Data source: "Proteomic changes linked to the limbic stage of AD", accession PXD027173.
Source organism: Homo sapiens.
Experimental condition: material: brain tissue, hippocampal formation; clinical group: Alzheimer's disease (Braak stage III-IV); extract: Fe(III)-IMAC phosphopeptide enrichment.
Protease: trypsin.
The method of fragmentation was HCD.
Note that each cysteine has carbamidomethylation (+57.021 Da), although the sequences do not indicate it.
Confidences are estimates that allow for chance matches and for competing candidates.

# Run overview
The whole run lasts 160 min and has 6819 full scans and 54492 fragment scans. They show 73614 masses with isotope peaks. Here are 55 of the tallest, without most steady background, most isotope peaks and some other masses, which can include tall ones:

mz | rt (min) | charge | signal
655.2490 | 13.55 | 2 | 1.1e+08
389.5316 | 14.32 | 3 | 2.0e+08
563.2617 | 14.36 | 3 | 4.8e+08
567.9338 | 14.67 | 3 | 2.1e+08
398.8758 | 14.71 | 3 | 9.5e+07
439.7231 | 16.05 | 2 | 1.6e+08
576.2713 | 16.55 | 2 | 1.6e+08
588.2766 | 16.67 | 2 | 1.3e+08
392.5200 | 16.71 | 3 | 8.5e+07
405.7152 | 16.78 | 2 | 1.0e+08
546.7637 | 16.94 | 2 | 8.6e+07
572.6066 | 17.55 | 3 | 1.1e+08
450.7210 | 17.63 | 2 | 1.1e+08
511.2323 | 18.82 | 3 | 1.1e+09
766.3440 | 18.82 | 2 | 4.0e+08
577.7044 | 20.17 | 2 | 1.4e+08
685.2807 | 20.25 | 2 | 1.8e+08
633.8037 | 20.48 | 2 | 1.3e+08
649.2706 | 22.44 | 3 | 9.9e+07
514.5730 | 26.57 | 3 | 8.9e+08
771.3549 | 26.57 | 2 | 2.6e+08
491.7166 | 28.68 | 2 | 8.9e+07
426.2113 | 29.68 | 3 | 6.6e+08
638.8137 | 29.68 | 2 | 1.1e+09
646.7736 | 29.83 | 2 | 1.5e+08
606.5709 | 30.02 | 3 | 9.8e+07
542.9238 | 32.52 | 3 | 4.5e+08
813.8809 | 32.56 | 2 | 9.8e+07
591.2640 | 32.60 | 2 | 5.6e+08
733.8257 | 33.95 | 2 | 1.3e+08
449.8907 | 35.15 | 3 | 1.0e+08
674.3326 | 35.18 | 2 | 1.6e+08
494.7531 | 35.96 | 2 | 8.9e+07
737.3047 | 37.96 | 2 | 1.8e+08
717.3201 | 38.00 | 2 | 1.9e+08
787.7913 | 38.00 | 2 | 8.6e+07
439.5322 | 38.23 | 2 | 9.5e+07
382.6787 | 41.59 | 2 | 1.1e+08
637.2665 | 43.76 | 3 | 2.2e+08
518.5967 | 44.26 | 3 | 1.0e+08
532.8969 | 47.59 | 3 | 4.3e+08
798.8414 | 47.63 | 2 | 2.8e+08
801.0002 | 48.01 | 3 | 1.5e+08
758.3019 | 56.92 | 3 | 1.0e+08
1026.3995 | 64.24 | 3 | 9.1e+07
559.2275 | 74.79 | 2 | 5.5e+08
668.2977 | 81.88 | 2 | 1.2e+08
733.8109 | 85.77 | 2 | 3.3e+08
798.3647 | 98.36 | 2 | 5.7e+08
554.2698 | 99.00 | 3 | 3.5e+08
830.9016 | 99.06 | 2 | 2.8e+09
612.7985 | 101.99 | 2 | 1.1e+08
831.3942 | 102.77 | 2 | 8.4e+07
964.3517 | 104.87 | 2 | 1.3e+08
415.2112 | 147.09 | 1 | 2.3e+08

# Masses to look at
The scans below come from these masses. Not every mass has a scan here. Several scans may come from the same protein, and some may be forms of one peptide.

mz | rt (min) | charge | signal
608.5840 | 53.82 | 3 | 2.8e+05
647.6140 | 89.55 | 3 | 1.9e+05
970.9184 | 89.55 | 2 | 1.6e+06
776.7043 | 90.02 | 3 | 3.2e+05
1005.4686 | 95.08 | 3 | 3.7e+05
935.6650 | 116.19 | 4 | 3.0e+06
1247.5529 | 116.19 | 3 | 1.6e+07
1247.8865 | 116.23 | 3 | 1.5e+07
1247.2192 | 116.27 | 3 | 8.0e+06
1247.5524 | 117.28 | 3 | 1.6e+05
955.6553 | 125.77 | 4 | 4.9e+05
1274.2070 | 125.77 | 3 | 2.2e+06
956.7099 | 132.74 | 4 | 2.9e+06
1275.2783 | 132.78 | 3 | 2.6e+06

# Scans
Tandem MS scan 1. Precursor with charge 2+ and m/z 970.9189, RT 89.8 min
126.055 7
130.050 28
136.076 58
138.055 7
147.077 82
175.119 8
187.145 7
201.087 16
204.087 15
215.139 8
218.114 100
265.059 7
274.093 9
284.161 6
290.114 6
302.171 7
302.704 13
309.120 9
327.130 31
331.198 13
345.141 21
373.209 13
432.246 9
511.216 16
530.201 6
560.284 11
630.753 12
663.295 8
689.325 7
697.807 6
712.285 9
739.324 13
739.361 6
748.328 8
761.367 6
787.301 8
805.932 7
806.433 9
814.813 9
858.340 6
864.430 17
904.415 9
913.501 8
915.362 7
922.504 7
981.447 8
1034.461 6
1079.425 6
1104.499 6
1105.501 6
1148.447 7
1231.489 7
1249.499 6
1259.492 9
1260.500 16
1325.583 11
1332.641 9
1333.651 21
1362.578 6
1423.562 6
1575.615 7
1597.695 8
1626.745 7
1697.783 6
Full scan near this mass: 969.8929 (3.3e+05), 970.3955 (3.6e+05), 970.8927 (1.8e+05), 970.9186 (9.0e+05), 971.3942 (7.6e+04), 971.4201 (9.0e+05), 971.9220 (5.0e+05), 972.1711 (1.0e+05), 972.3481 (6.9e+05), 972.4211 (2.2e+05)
Ion assignments: {"y1 +Q": 147.077, "y2 +A": 218.114, "y3 +L": 331.198, "y4 +T": 432.246, "y7 +GYS": 739.361, "y13": 1332.641, "b3 +ESQ": 345.141, "b12": 1259.492, "y1-NH3": 130.050, "y2-NH3": 201.087, "b3-H2O": 327.130, "b5-H3PO4": 511.216, "b9-H3PO4": 904.415, "b11-H3PO4": 1104.499, "TL-CO internal": 187.145, "TL internal": 215.139, "PS(+79.97) internal": 265.059, "STL-H2O internal": 284.161, "STL internal": 302.171, "STLA internal": 373.209, "PS(+79.97)PPA internal": 530.201, "immonium Y": 136.076, "b11-H3PO4 13C": 1105.501}
Interpretation: ESQPS(+79.97)PPAQEAGYSTLAQ [98%]

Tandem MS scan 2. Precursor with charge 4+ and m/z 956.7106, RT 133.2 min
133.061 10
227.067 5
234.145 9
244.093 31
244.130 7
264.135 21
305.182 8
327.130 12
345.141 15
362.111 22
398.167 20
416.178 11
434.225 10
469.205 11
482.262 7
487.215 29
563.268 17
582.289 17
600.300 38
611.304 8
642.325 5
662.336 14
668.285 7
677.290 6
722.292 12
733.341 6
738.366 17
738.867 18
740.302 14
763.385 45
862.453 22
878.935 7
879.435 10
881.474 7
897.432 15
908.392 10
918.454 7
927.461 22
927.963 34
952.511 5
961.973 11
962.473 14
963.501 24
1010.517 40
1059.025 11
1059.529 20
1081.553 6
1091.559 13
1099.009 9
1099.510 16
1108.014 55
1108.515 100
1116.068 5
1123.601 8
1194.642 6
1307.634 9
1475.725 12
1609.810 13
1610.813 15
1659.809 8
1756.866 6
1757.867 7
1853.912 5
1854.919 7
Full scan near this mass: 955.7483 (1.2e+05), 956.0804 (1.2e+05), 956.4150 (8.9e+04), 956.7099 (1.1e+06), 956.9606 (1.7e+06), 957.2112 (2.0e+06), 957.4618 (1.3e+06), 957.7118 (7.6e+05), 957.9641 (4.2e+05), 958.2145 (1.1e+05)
Ion assignments: {"y2 +SK": 234.145, "y3 +A": 305.182, "y4 +E": 434.225, "y5 +E": 563.268, "y6 +V": 662.336, "y7 +T": 763.385, "y8 +V": 862.453, "y9 +T": 963.501, "y10 +Q": 1091.559, "y12 +SE": 1307.634, "y14 +PA": 1475.725, "y14++": 738.366, "y16 +PS": 1659.809, "y17 +P": 1756.866, "y17++": 878.935, "y18 +P": 1853.912, "y18++": 927.461, "y21++ +PPS(+79.97)": 1108.014, "b2 +DQ": 244.093, "b3 +T": 345.141, "b4 +A": 416.178, "b5 +A": 487.215, "b6 +L": 600.300, "b9 +PLA": 881.474, "b10 +A": 952.511, "b11 +E": 1081.553, "b16": 1609.810, "y18-H2O++": 918.454, "y19-H3PO4++": 961.973, "y21-H3PO4++": 1059.025, "y21-H2O++": 1099.009, "y21-NH3++": 1099.510, "b2-NH3": 227.067, "b3-H2O": 327.130, "b4-H2O": 398.167, "b5-H2O": 469.205, "b6-H2O": 582.289, "TAA internal": 244.130, "PPS(+79.97) internal": 362.111, "PLAAE internal": 482.262, "PLAAEE internal": 611.304, "y14++ 13C": 738.867, "y17++ 13C": 879.435, "y18++ 13C": 927.963, "y19-H3PO4++ 13C": 962.473, "y21-H3PO4++ 13C": 1059.529, "y21++ 13C": 1108.515, "b16 13C": 1610.813, "y17 13C": 1757.867, "y18 13C": 1854.919}
Interpretation: DQTAALPLAAEETANLPPS(+79.97)PPPSPASEQTVTVEEASK [99%]

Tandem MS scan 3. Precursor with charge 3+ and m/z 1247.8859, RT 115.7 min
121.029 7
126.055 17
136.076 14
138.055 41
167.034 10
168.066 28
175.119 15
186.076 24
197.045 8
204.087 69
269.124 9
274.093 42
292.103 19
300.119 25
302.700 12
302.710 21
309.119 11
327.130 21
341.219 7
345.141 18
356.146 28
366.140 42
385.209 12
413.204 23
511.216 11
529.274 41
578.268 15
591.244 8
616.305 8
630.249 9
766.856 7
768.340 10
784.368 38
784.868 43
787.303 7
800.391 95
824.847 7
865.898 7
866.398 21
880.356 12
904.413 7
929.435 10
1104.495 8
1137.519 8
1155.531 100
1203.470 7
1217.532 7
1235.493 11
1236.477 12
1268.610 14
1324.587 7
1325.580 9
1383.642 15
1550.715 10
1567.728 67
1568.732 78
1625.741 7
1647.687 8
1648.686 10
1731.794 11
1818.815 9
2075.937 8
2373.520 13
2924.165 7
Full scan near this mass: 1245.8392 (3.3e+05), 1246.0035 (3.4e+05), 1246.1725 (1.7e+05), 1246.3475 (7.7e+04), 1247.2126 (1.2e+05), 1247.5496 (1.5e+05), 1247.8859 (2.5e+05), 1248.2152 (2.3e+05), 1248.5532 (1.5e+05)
Ion assignments: {"y1 +R": 175.119, "y4 +PQE": 529.274, "y5 +S": 616.305, "y7 +PS": 800.391, "y8 +E": 929.435, "y10 +PE": 1155.531, "y10++": 578.268, "y11 +L": 1268.610, "y12 +D": 1383.642, "y14 +PS": 1567.728, "y14++": 784.368, "y15++ +Y": 865.898, "b3 +ESQ": 345.141, "y10-H2O": 1137.519, "b3-H2O": 327.130, "b5-H3PO4": 511.216, "b9-H3PO4": 904.413, "b11-H3PO4": 1104.495, "b13-H3PO4": 1324.587, "b16-H3PO4": 1625.741, "PSD internal": 300.119, "PEE internal": 356.146, "PSDL internal": 413.204, "immonium Y": 136.076, "y14++ 13C": 784.868, "y15++ 13C": 866.398, "b13-H3PO4 13C": 1325.580, "y14 13C": 1568.732}
Interpretation: ESQPS(+79.97)PPAQEAGYSTLAQSYPSDLPEEPSSPQER picked at isotope +2 [65%] / ESQPSPPAQEAGYSTLAQS(+79.97)YPSDLPEEPSSPQER picked at isotope +2 [10%] / ESQPSPPAQEAGYS(+79.97)TLAQSYPSDLPEEPSSPQER picked at isotope +2 [5%]

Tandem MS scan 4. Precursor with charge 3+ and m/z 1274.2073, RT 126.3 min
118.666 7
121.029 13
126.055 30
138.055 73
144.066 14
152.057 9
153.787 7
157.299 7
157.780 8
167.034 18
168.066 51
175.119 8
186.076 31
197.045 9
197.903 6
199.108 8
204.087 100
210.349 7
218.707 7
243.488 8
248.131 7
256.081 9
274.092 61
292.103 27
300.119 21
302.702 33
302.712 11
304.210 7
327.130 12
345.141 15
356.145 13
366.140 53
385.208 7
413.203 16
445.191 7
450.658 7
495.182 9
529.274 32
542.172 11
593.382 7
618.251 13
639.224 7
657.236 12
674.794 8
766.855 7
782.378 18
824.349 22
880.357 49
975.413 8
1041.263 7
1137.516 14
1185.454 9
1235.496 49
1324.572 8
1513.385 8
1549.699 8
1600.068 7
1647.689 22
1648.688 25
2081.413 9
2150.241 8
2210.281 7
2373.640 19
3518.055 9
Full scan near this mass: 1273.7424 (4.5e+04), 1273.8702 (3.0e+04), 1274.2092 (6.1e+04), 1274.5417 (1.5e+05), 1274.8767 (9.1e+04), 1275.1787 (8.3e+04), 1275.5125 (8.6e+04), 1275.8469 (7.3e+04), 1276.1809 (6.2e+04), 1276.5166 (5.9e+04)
Ion assignments: {"y1 +R": 175.119, "y4 +PQE": 529.274, "y7 +PSS(+79.97)": 880.357, "y10 +PEE": 1235.496, "y10++": 618.251, "y11++ +L": 674.794, "y14 +PSD": 1647.689, "y14++": 824.349, "b3 +ESQ": 345.141, "y7-H3PO4": 782.378, "y10-H3PO4": 1137.516, "b3-H2O": 327.130, "b11-NH3": 1185.454, "b13-H3PO4": 1324.572, "PSD internal": 300.119, "PEE internal": 356.145, "PSDL internal": 413.203, "y14 13C": 1648.688}
Interpretation: ESQPS(+79.97)PPAQEAGYSTLAQSYPSDLPEEPSS(+79.97)PQER picked at isotope +1 [40%] / ESQPS(+79.97)PPAQEAGYSTLAQSYPSDLPEEPS(+79.97)SPQER picked at isotope +1 [10%]

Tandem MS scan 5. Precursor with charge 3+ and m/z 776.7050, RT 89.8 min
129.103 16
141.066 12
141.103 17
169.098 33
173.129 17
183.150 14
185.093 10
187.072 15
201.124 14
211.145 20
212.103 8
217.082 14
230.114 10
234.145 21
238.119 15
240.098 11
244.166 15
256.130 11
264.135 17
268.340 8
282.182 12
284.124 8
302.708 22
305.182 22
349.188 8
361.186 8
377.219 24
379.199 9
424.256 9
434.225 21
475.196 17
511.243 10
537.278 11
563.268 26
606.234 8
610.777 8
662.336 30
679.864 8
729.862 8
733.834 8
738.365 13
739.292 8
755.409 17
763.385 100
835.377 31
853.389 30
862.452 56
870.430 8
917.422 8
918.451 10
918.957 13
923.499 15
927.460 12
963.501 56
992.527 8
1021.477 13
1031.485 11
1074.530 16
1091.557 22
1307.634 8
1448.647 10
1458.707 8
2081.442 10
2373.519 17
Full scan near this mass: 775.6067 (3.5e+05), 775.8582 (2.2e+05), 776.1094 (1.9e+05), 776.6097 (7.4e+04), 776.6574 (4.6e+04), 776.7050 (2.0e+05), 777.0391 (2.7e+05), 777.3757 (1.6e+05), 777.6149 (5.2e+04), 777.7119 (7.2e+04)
Against scan 2, the neutral mass is about 1495.72 Da lighter. The peaks in common include that scan's y6, y7, y8, y9, y10, y12, y14++ and y18++.
Ion assignments: {"y2 +SK": 234.145, "y3 +A": 305.182, "y4 +E": 434.225, "y5 +E": 563.268, "y6 +V": 662.336, "y7 +T": 763.385, "y8 +V": 862.452, "y9 +T": 963.501, "y10 +Q": 1091.557, "y12 +SE": 1307.634, "y14++ +PA": 738.365, "y18++": 927.460, "b2 +LP": 211.145, "b4 +PS(+79.97)": 475.196, "b8": 853.389, "b10 +PA": 1021.477, "y1-H2O": 129.103, "y10-NH3": 1074.530, "y10-H2O++": 537.278, "y14-NH3": 1458.707, "y17-NH3++": 870.430, "y18-H2O++": 918.451, "b4-H3PO4": 377.219, "b8-H3PO4": 755.409, "b8-H2O": 835.377, "b10-H3PO4": 923.499, "b14-H2O": 1448.647, "a2": 183.150, "PA-CO internal": 141.103, "PA internal": 169.098, "TV-CO internal": 173.129, "PS internal": 185.093, "TV internal": 201.124, "QT-H2O internal": 212.103, "SE internal": 217.082, "QT internal": 230.114, "SPA-H2O internal": 238.119, "SPA internal": 256.130, "PPPS internal": 379.199, "y18-H2O++ 13C": 918.957}
Interpretation: LPPS(+79.97)PPPSPASEQTVTVEEASK [95%]

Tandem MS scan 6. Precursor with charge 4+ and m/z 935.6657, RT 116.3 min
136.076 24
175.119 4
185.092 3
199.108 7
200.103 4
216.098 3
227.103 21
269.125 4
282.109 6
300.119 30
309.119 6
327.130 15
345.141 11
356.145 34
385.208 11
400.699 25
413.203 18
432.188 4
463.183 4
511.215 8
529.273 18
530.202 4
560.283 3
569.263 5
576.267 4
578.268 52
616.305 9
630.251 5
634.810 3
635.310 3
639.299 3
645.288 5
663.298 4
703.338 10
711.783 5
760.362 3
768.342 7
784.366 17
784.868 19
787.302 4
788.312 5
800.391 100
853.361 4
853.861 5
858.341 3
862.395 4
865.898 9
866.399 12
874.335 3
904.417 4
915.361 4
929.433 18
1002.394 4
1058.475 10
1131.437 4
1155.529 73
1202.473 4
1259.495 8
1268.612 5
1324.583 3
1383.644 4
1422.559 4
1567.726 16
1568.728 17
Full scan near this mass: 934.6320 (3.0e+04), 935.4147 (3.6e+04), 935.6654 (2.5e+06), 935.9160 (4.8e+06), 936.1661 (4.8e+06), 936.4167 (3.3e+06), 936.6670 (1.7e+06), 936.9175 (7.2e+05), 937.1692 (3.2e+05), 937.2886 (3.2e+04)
Ion assignments: {"y1 +R": 175.119, "y4 +PQE": 529.273, "y5 +S": 616.305, "y6 +S": 703.338, "y7 +P": 800.391, "y7++": 400.699, "y8 +E": 929.433, "y9 +E": 1058.475, "y10 +P": 1155.529, "y10++": 578.268, "y11 +L": 1268.612, "y11++": 634.810, "y12 +D": 1383.644, "y14 +PS": 1567.726, "y14++": 784.366, "y15++ +Y": 865.898, "b3 +ESQ": 345.141, "b8": 874.335, "b9 +Q": 1002.394, "b10 +E": 1131.437, "b11 +A": 1202.473, "b12 +G": 1259.495, "b13 +Y": 1422.559, "y10-H2O++": 569.263, "b3-H2O": 327.130, "b5-H3PO4": 511.215, "b9-H3PO4": 904.417, "b13-H3PO4": 1324.583, "PS internal": 185.092, "PE-CO internal": 199.108, "AQ internal": 200.103, "SQ internal": 216.098, "PE internal": 227.103, "PSD-H2O internal": 282.109, "PSD internal": 300.119, "PEE internal": 356.145, "PSDL internal": 413.203, "YPSD internal": 463.183, "PS(+79.97)PPA internal": 530.202, "PSDLPE internal": 639.299, "immonium Y": 136.076, "y11++ 13C": 635.310, "y14++ 13C": 784.868, "y15++ 13C": 866.399, "y14 13C": 1568.728}
Interpretation: ESQPS(+79.97)PPAQEAGYSTLAQSYPSDLPEEPSSPQER [98%]

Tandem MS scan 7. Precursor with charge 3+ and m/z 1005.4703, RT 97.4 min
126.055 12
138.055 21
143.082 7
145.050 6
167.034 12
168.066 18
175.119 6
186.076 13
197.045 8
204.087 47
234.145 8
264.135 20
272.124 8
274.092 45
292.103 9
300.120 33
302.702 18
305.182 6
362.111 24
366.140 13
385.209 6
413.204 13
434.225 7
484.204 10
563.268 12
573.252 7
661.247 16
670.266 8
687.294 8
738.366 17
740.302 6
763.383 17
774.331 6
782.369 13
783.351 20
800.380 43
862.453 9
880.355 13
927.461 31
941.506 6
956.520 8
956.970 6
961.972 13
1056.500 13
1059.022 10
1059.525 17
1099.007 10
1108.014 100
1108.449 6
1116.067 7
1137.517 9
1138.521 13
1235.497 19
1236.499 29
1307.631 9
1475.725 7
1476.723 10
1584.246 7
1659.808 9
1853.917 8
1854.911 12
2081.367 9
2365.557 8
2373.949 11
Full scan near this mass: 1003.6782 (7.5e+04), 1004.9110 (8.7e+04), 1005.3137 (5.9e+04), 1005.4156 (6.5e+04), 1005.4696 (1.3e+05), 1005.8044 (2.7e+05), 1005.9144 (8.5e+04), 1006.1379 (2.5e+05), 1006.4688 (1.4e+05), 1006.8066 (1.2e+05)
Compared with scan 5, the neutral mass is about 686.30 Da heavier. Recurring here: scan 5's y3, y4, y5, y7, y8, y12, y14++ and y18++.
Ion assignments: {"y2 +SK": 234.145, "y3 +A": 305.182, "y4 +E": 434.225, "y5 +E": 563.268, "y7 +TV": 763.383, "y8 +V": 862.453, "y12": 1307.631, "y14 +PA": 1475.725, "y14++": 738.366, "y16 +PS": 1659.808, "y18 +PP": 1853.917, "y18++": 927.461, "y21++ +PPS(+79.97)": 1108.014, "b2 +AA": 143.082, "b3 +E": 272.124, "b6 +ETA": 573.252, "b7 +N": 687.294, "b8 +L": 800.380, "y19-H3PO4++": 961.972, "y21-H3PO4++": 1059.022, "y21-H2O++": 1099.007, "b5-H2O": 484.204, "b7-NH3": 670.266, "b8-H2O": 782.369, "b8-NH3": 783.351, "PPS(+79.97) internal": 362.111, "y21-H3PO4++ 13C": 1059.525, "y14 13C": 1476.723, "y18 13C": 1854.911}
Interpretation: AAEETANLPPS(+79.97)PPPSPASEQTVTVEEASK [99%]

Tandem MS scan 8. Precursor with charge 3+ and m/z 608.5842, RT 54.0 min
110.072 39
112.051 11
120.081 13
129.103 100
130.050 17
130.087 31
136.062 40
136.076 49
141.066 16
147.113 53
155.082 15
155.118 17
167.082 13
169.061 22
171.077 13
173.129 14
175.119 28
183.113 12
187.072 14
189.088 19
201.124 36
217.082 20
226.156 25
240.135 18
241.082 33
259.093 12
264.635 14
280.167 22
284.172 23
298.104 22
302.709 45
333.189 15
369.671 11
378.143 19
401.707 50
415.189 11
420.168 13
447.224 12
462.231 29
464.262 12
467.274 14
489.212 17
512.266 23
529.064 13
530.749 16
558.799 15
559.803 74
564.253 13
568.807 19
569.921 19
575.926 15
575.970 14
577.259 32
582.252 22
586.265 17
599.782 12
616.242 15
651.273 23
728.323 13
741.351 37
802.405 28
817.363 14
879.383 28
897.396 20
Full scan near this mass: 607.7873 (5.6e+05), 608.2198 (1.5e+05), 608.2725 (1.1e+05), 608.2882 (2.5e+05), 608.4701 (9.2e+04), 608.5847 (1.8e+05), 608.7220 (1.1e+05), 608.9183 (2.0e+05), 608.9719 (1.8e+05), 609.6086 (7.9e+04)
Ion assignments: {"y1 +K": 147.113, "y2 +H": 284.172, "y4 +PM": 512.266, "b2 +ES": 217.082, "b5 +VHE": 582.252, "b8 +SID": 897.396, "y1-H2O": 129.103, "y1-NH3": 130.087, "y6-H3PO4": 728.323, "y7-H3PO4++": 415.189, "b6-H2O": 651.273, "b8-H2O": 879.383, "a2": 189.088, "p-H3PO4+++": 575.926, "immonium H": 110.072}
Interpretation: ESVHESIDTM(+15.99)S(+79.97)PMHK [95%]

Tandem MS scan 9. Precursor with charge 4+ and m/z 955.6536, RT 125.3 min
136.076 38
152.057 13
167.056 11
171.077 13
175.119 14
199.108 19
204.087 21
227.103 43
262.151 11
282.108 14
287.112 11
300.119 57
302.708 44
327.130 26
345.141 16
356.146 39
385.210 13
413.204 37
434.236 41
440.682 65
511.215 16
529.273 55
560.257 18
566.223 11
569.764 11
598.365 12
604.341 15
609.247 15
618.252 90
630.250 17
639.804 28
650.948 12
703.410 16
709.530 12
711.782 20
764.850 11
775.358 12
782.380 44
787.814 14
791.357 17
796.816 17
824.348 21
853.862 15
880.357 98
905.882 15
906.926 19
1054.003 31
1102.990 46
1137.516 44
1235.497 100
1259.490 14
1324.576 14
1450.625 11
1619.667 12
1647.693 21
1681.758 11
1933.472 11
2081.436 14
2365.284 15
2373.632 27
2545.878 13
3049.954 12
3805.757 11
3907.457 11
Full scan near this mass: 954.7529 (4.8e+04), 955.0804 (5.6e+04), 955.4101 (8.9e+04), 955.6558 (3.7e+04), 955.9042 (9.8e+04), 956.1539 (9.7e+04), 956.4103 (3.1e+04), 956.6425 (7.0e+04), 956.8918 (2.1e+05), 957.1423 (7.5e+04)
Relative to scan 6, the neutral mass is about 79.95 Da heavier. The peaks in common include that scan's b3, b12, y1 and y4. Moved by the same mass, divided by the ion's charge: that scan's y7 to 880.357, y7++ to 440.682, y10 to 1235.497, y10++ to 618.252, y14 to 1647.693.
Ion assignments: {"y1 +R": 175.119, "y4 +PQE": 529.273, "y7 +PSS(+79.97)": 880.357, "y7++": 440.682, "y10 +PEE": 1235.497, "y10++": 618.252, "y14": 1647.693, "y14++": 824.348, "y15++ +Y": 905.882, "b3 +ESQ": 345.141, "b12": 1259.490, "y7-H3PO4": 782.380, "y10-H3PO4": 1137.516, "y10-H2O++": 609.247, "y14-H3PO4++": 775.358, "b3-H2O": 327.130, "b5-H3PO4": 511.215, "b13-H3PO4": 1324.576, "PE-CO internal": 199.108, "PE internal": 227.103, "PSD-H2O internal": 282.108, "PSD internal": 300.119, "PEE internal": 356.146, "PSDL internal": 413.204, "immonium Y": 136.076}
Interpretation: ESQPS(+79.97)PPAQEAGYSTLAQSYPSDLPEEPSS(+79.97)PQER [75%] / ESQPS(+79.97)PPAQEAGYSTLAQSYPSDLPEEPS(+79.97)SPQER [10%]

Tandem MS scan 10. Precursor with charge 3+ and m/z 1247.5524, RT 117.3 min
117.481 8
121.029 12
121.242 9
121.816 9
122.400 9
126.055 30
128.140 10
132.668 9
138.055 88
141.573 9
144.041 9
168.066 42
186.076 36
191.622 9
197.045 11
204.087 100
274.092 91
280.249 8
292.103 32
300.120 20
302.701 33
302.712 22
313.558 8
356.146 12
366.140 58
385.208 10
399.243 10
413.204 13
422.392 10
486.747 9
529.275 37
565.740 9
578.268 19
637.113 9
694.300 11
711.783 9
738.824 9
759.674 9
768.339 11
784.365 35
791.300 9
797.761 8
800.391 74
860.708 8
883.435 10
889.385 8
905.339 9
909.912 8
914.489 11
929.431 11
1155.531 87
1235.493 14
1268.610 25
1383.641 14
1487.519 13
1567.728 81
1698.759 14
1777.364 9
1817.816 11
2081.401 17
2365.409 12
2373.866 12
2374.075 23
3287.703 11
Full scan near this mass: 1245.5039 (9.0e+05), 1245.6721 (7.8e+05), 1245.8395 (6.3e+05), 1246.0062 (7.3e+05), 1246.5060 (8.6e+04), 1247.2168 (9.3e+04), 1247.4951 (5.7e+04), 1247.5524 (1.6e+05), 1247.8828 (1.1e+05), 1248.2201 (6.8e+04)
Ion assignments: {"y4": 529.275, "y7 +PSS": 800.391, "y8 +E": 929.431, "y10 +PE": 1155.531, "y10++": 578.268, "y11 +L": 1268.610, "y12 +D": 1383.641, "y14 +PS": 1567.728, "y14++": 784.365, "y16 +SY": 1817.816, "b23-H3PO4": 2374.075, "PSD internal": 300.120, "PEE internal": 356.146, "PSDL internal": 413.204}
Interpretation: ESQPS(+79.97)PPAQEAGYSTLAQSYPSDLPEEPSSPQER picked at isotope +1 [40%] / ES(+79.97)QPSPPAQEAGYSTLAQSYPSDLPEEPSSPQER picked at isotope +1 [10%] / ESQPSPPAQEAGY(+79.97)STLAQSYPSDLPEEPSSPQER picked at isotope +1 [5%]

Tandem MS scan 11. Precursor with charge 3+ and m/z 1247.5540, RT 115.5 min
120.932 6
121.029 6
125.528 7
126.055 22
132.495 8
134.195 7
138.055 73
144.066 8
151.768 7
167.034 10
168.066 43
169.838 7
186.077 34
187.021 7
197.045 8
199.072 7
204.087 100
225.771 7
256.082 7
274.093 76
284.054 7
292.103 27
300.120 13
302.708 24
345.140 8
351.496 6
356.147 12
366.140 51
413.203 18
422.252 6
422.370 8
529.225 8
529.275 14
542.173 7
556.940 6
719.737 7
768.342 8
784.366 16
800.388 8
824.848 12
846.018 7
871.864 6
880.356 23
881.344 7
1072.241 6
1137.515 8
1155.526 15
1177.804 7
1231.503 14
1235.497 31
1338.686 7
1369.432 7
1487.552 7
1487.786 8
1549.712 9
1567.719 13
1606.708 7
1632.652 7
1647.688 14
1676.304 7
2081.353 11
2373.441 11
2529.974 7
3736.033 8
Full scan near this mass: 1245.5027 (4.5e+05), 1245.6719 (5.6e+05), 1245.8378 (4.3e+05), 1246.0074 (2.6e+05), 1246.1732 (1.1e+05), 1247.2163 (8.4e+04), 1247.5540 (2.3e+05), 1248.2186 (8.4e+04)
Ion assignments: {"y4": 529.275, "y7 +PSS": 800.388, "y10 +PEE": 1155.526, "y14": 1567.719, "y14++": 784.366, "b3 +ESQ": 345.140, "b5 +PS": 529.225, "y10-H2O": 1137.515, "y14-H2O": 1549.712, "b2-H2O": 199.072}
Interpretation: ESQPSPPAQEAGYSTLAQSY(+79.97)PSDLPEEPSSPQER picked at isotope +1 [20%] / ESQPSPPAQEAGY(+79.97)STLAQSYPSDLPEEPSSPQER picked at isotope +1 [15%] / ESQPS(+79.97)PPAQEAGYSTLAQSYPSDLPEEPSSPQER picked at isotope +1 [5%] / ESQPSPPAQEAGYSTLAQS(+79.97)YPSDLPEEPSSPQER picked at isotope +1 [5%]

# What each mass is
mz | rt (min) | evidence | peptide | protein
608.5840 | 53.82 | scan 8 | ESVHESIDTM(+15.99)S(+79.97)PMHK | MAP2
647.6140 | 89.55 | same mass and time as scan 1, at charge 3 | ESQPS(+79.97)PPAQEAGYSTLAQ | MAP2
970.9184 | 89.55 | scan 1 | ESQPS(+79.97)PPAQEAGYSTLAQ | MAP2
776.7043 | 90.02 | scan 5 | LPPS(+79.97)PPPSPASEQTVTVEEASK | a variant or close relative of MAP2
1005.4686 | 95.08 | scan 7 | AAEETANLPPS(+79.97)PPPSPASEQTVTVEEASK | a variant or close relative of MAP2
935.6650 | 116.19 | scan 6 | ESQPS(+79.97)PPAQEAGYSTLAQSYPSDLPEEPSSPQER | MAP2
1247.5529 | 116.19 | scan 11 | ESQPSPPAQEAGYSTLAQSY(+79.97)PSDLPEEPSSPQER picked at isotope +1 (only a guess) | MAP2, if the peptide is right
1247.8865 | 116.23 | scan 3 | ESQPS(+79.97)PPAQEAGYSTLAQSYPSDLPEEPSSPQER picked at isotope +2 (uncertain) | MAP2, if the peptide is right
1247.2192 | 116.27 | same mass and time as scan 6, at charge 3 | ESQPS(+79.97)PPAQEAGYSTLAQSYPSDLPEEPSSPQER | MAP2
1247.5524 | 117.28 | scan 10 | ESQPS(+79.97)PPAQEAGYSTLAQSYPSDLPEEPSSPQER picked at isotope +1 (only a guess) | MAP2, if the peptide is right
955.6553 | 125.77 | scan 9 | ESQPS(+79.97)PPAQEAGYSTLAQSYPSDLPEEPSS(+79.97)PQER (site uncertain) | MAP2
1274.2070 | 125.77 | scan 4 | ESQPS(+79.97)PPAQEAGYSTLAQSYPSDLPEEPSS(+79.97)PQER picked at isotope +1 (only a guess) | MAP2, if the peptide is right
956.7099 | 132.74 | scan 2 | DQTAALPLAAEETANLPPS(+79.97)PPPSPASEQTVTVEEASK | a variant or close relative of MAP2
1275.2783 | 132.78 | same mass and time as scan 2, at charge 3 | DQTAALPLAAEETANLPPS(+79.97)PPPSPASEQTVTVEEASK | a variant or close relative of MAP2

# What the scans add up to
- Scans 1, 2, 5, 6, 7, 8 and 9: 6 peptides of Microtubule-associated protein 2 (MAP2, P11137) or of its close relatives. Scans 3, 4, 10 and 11 may belong here too.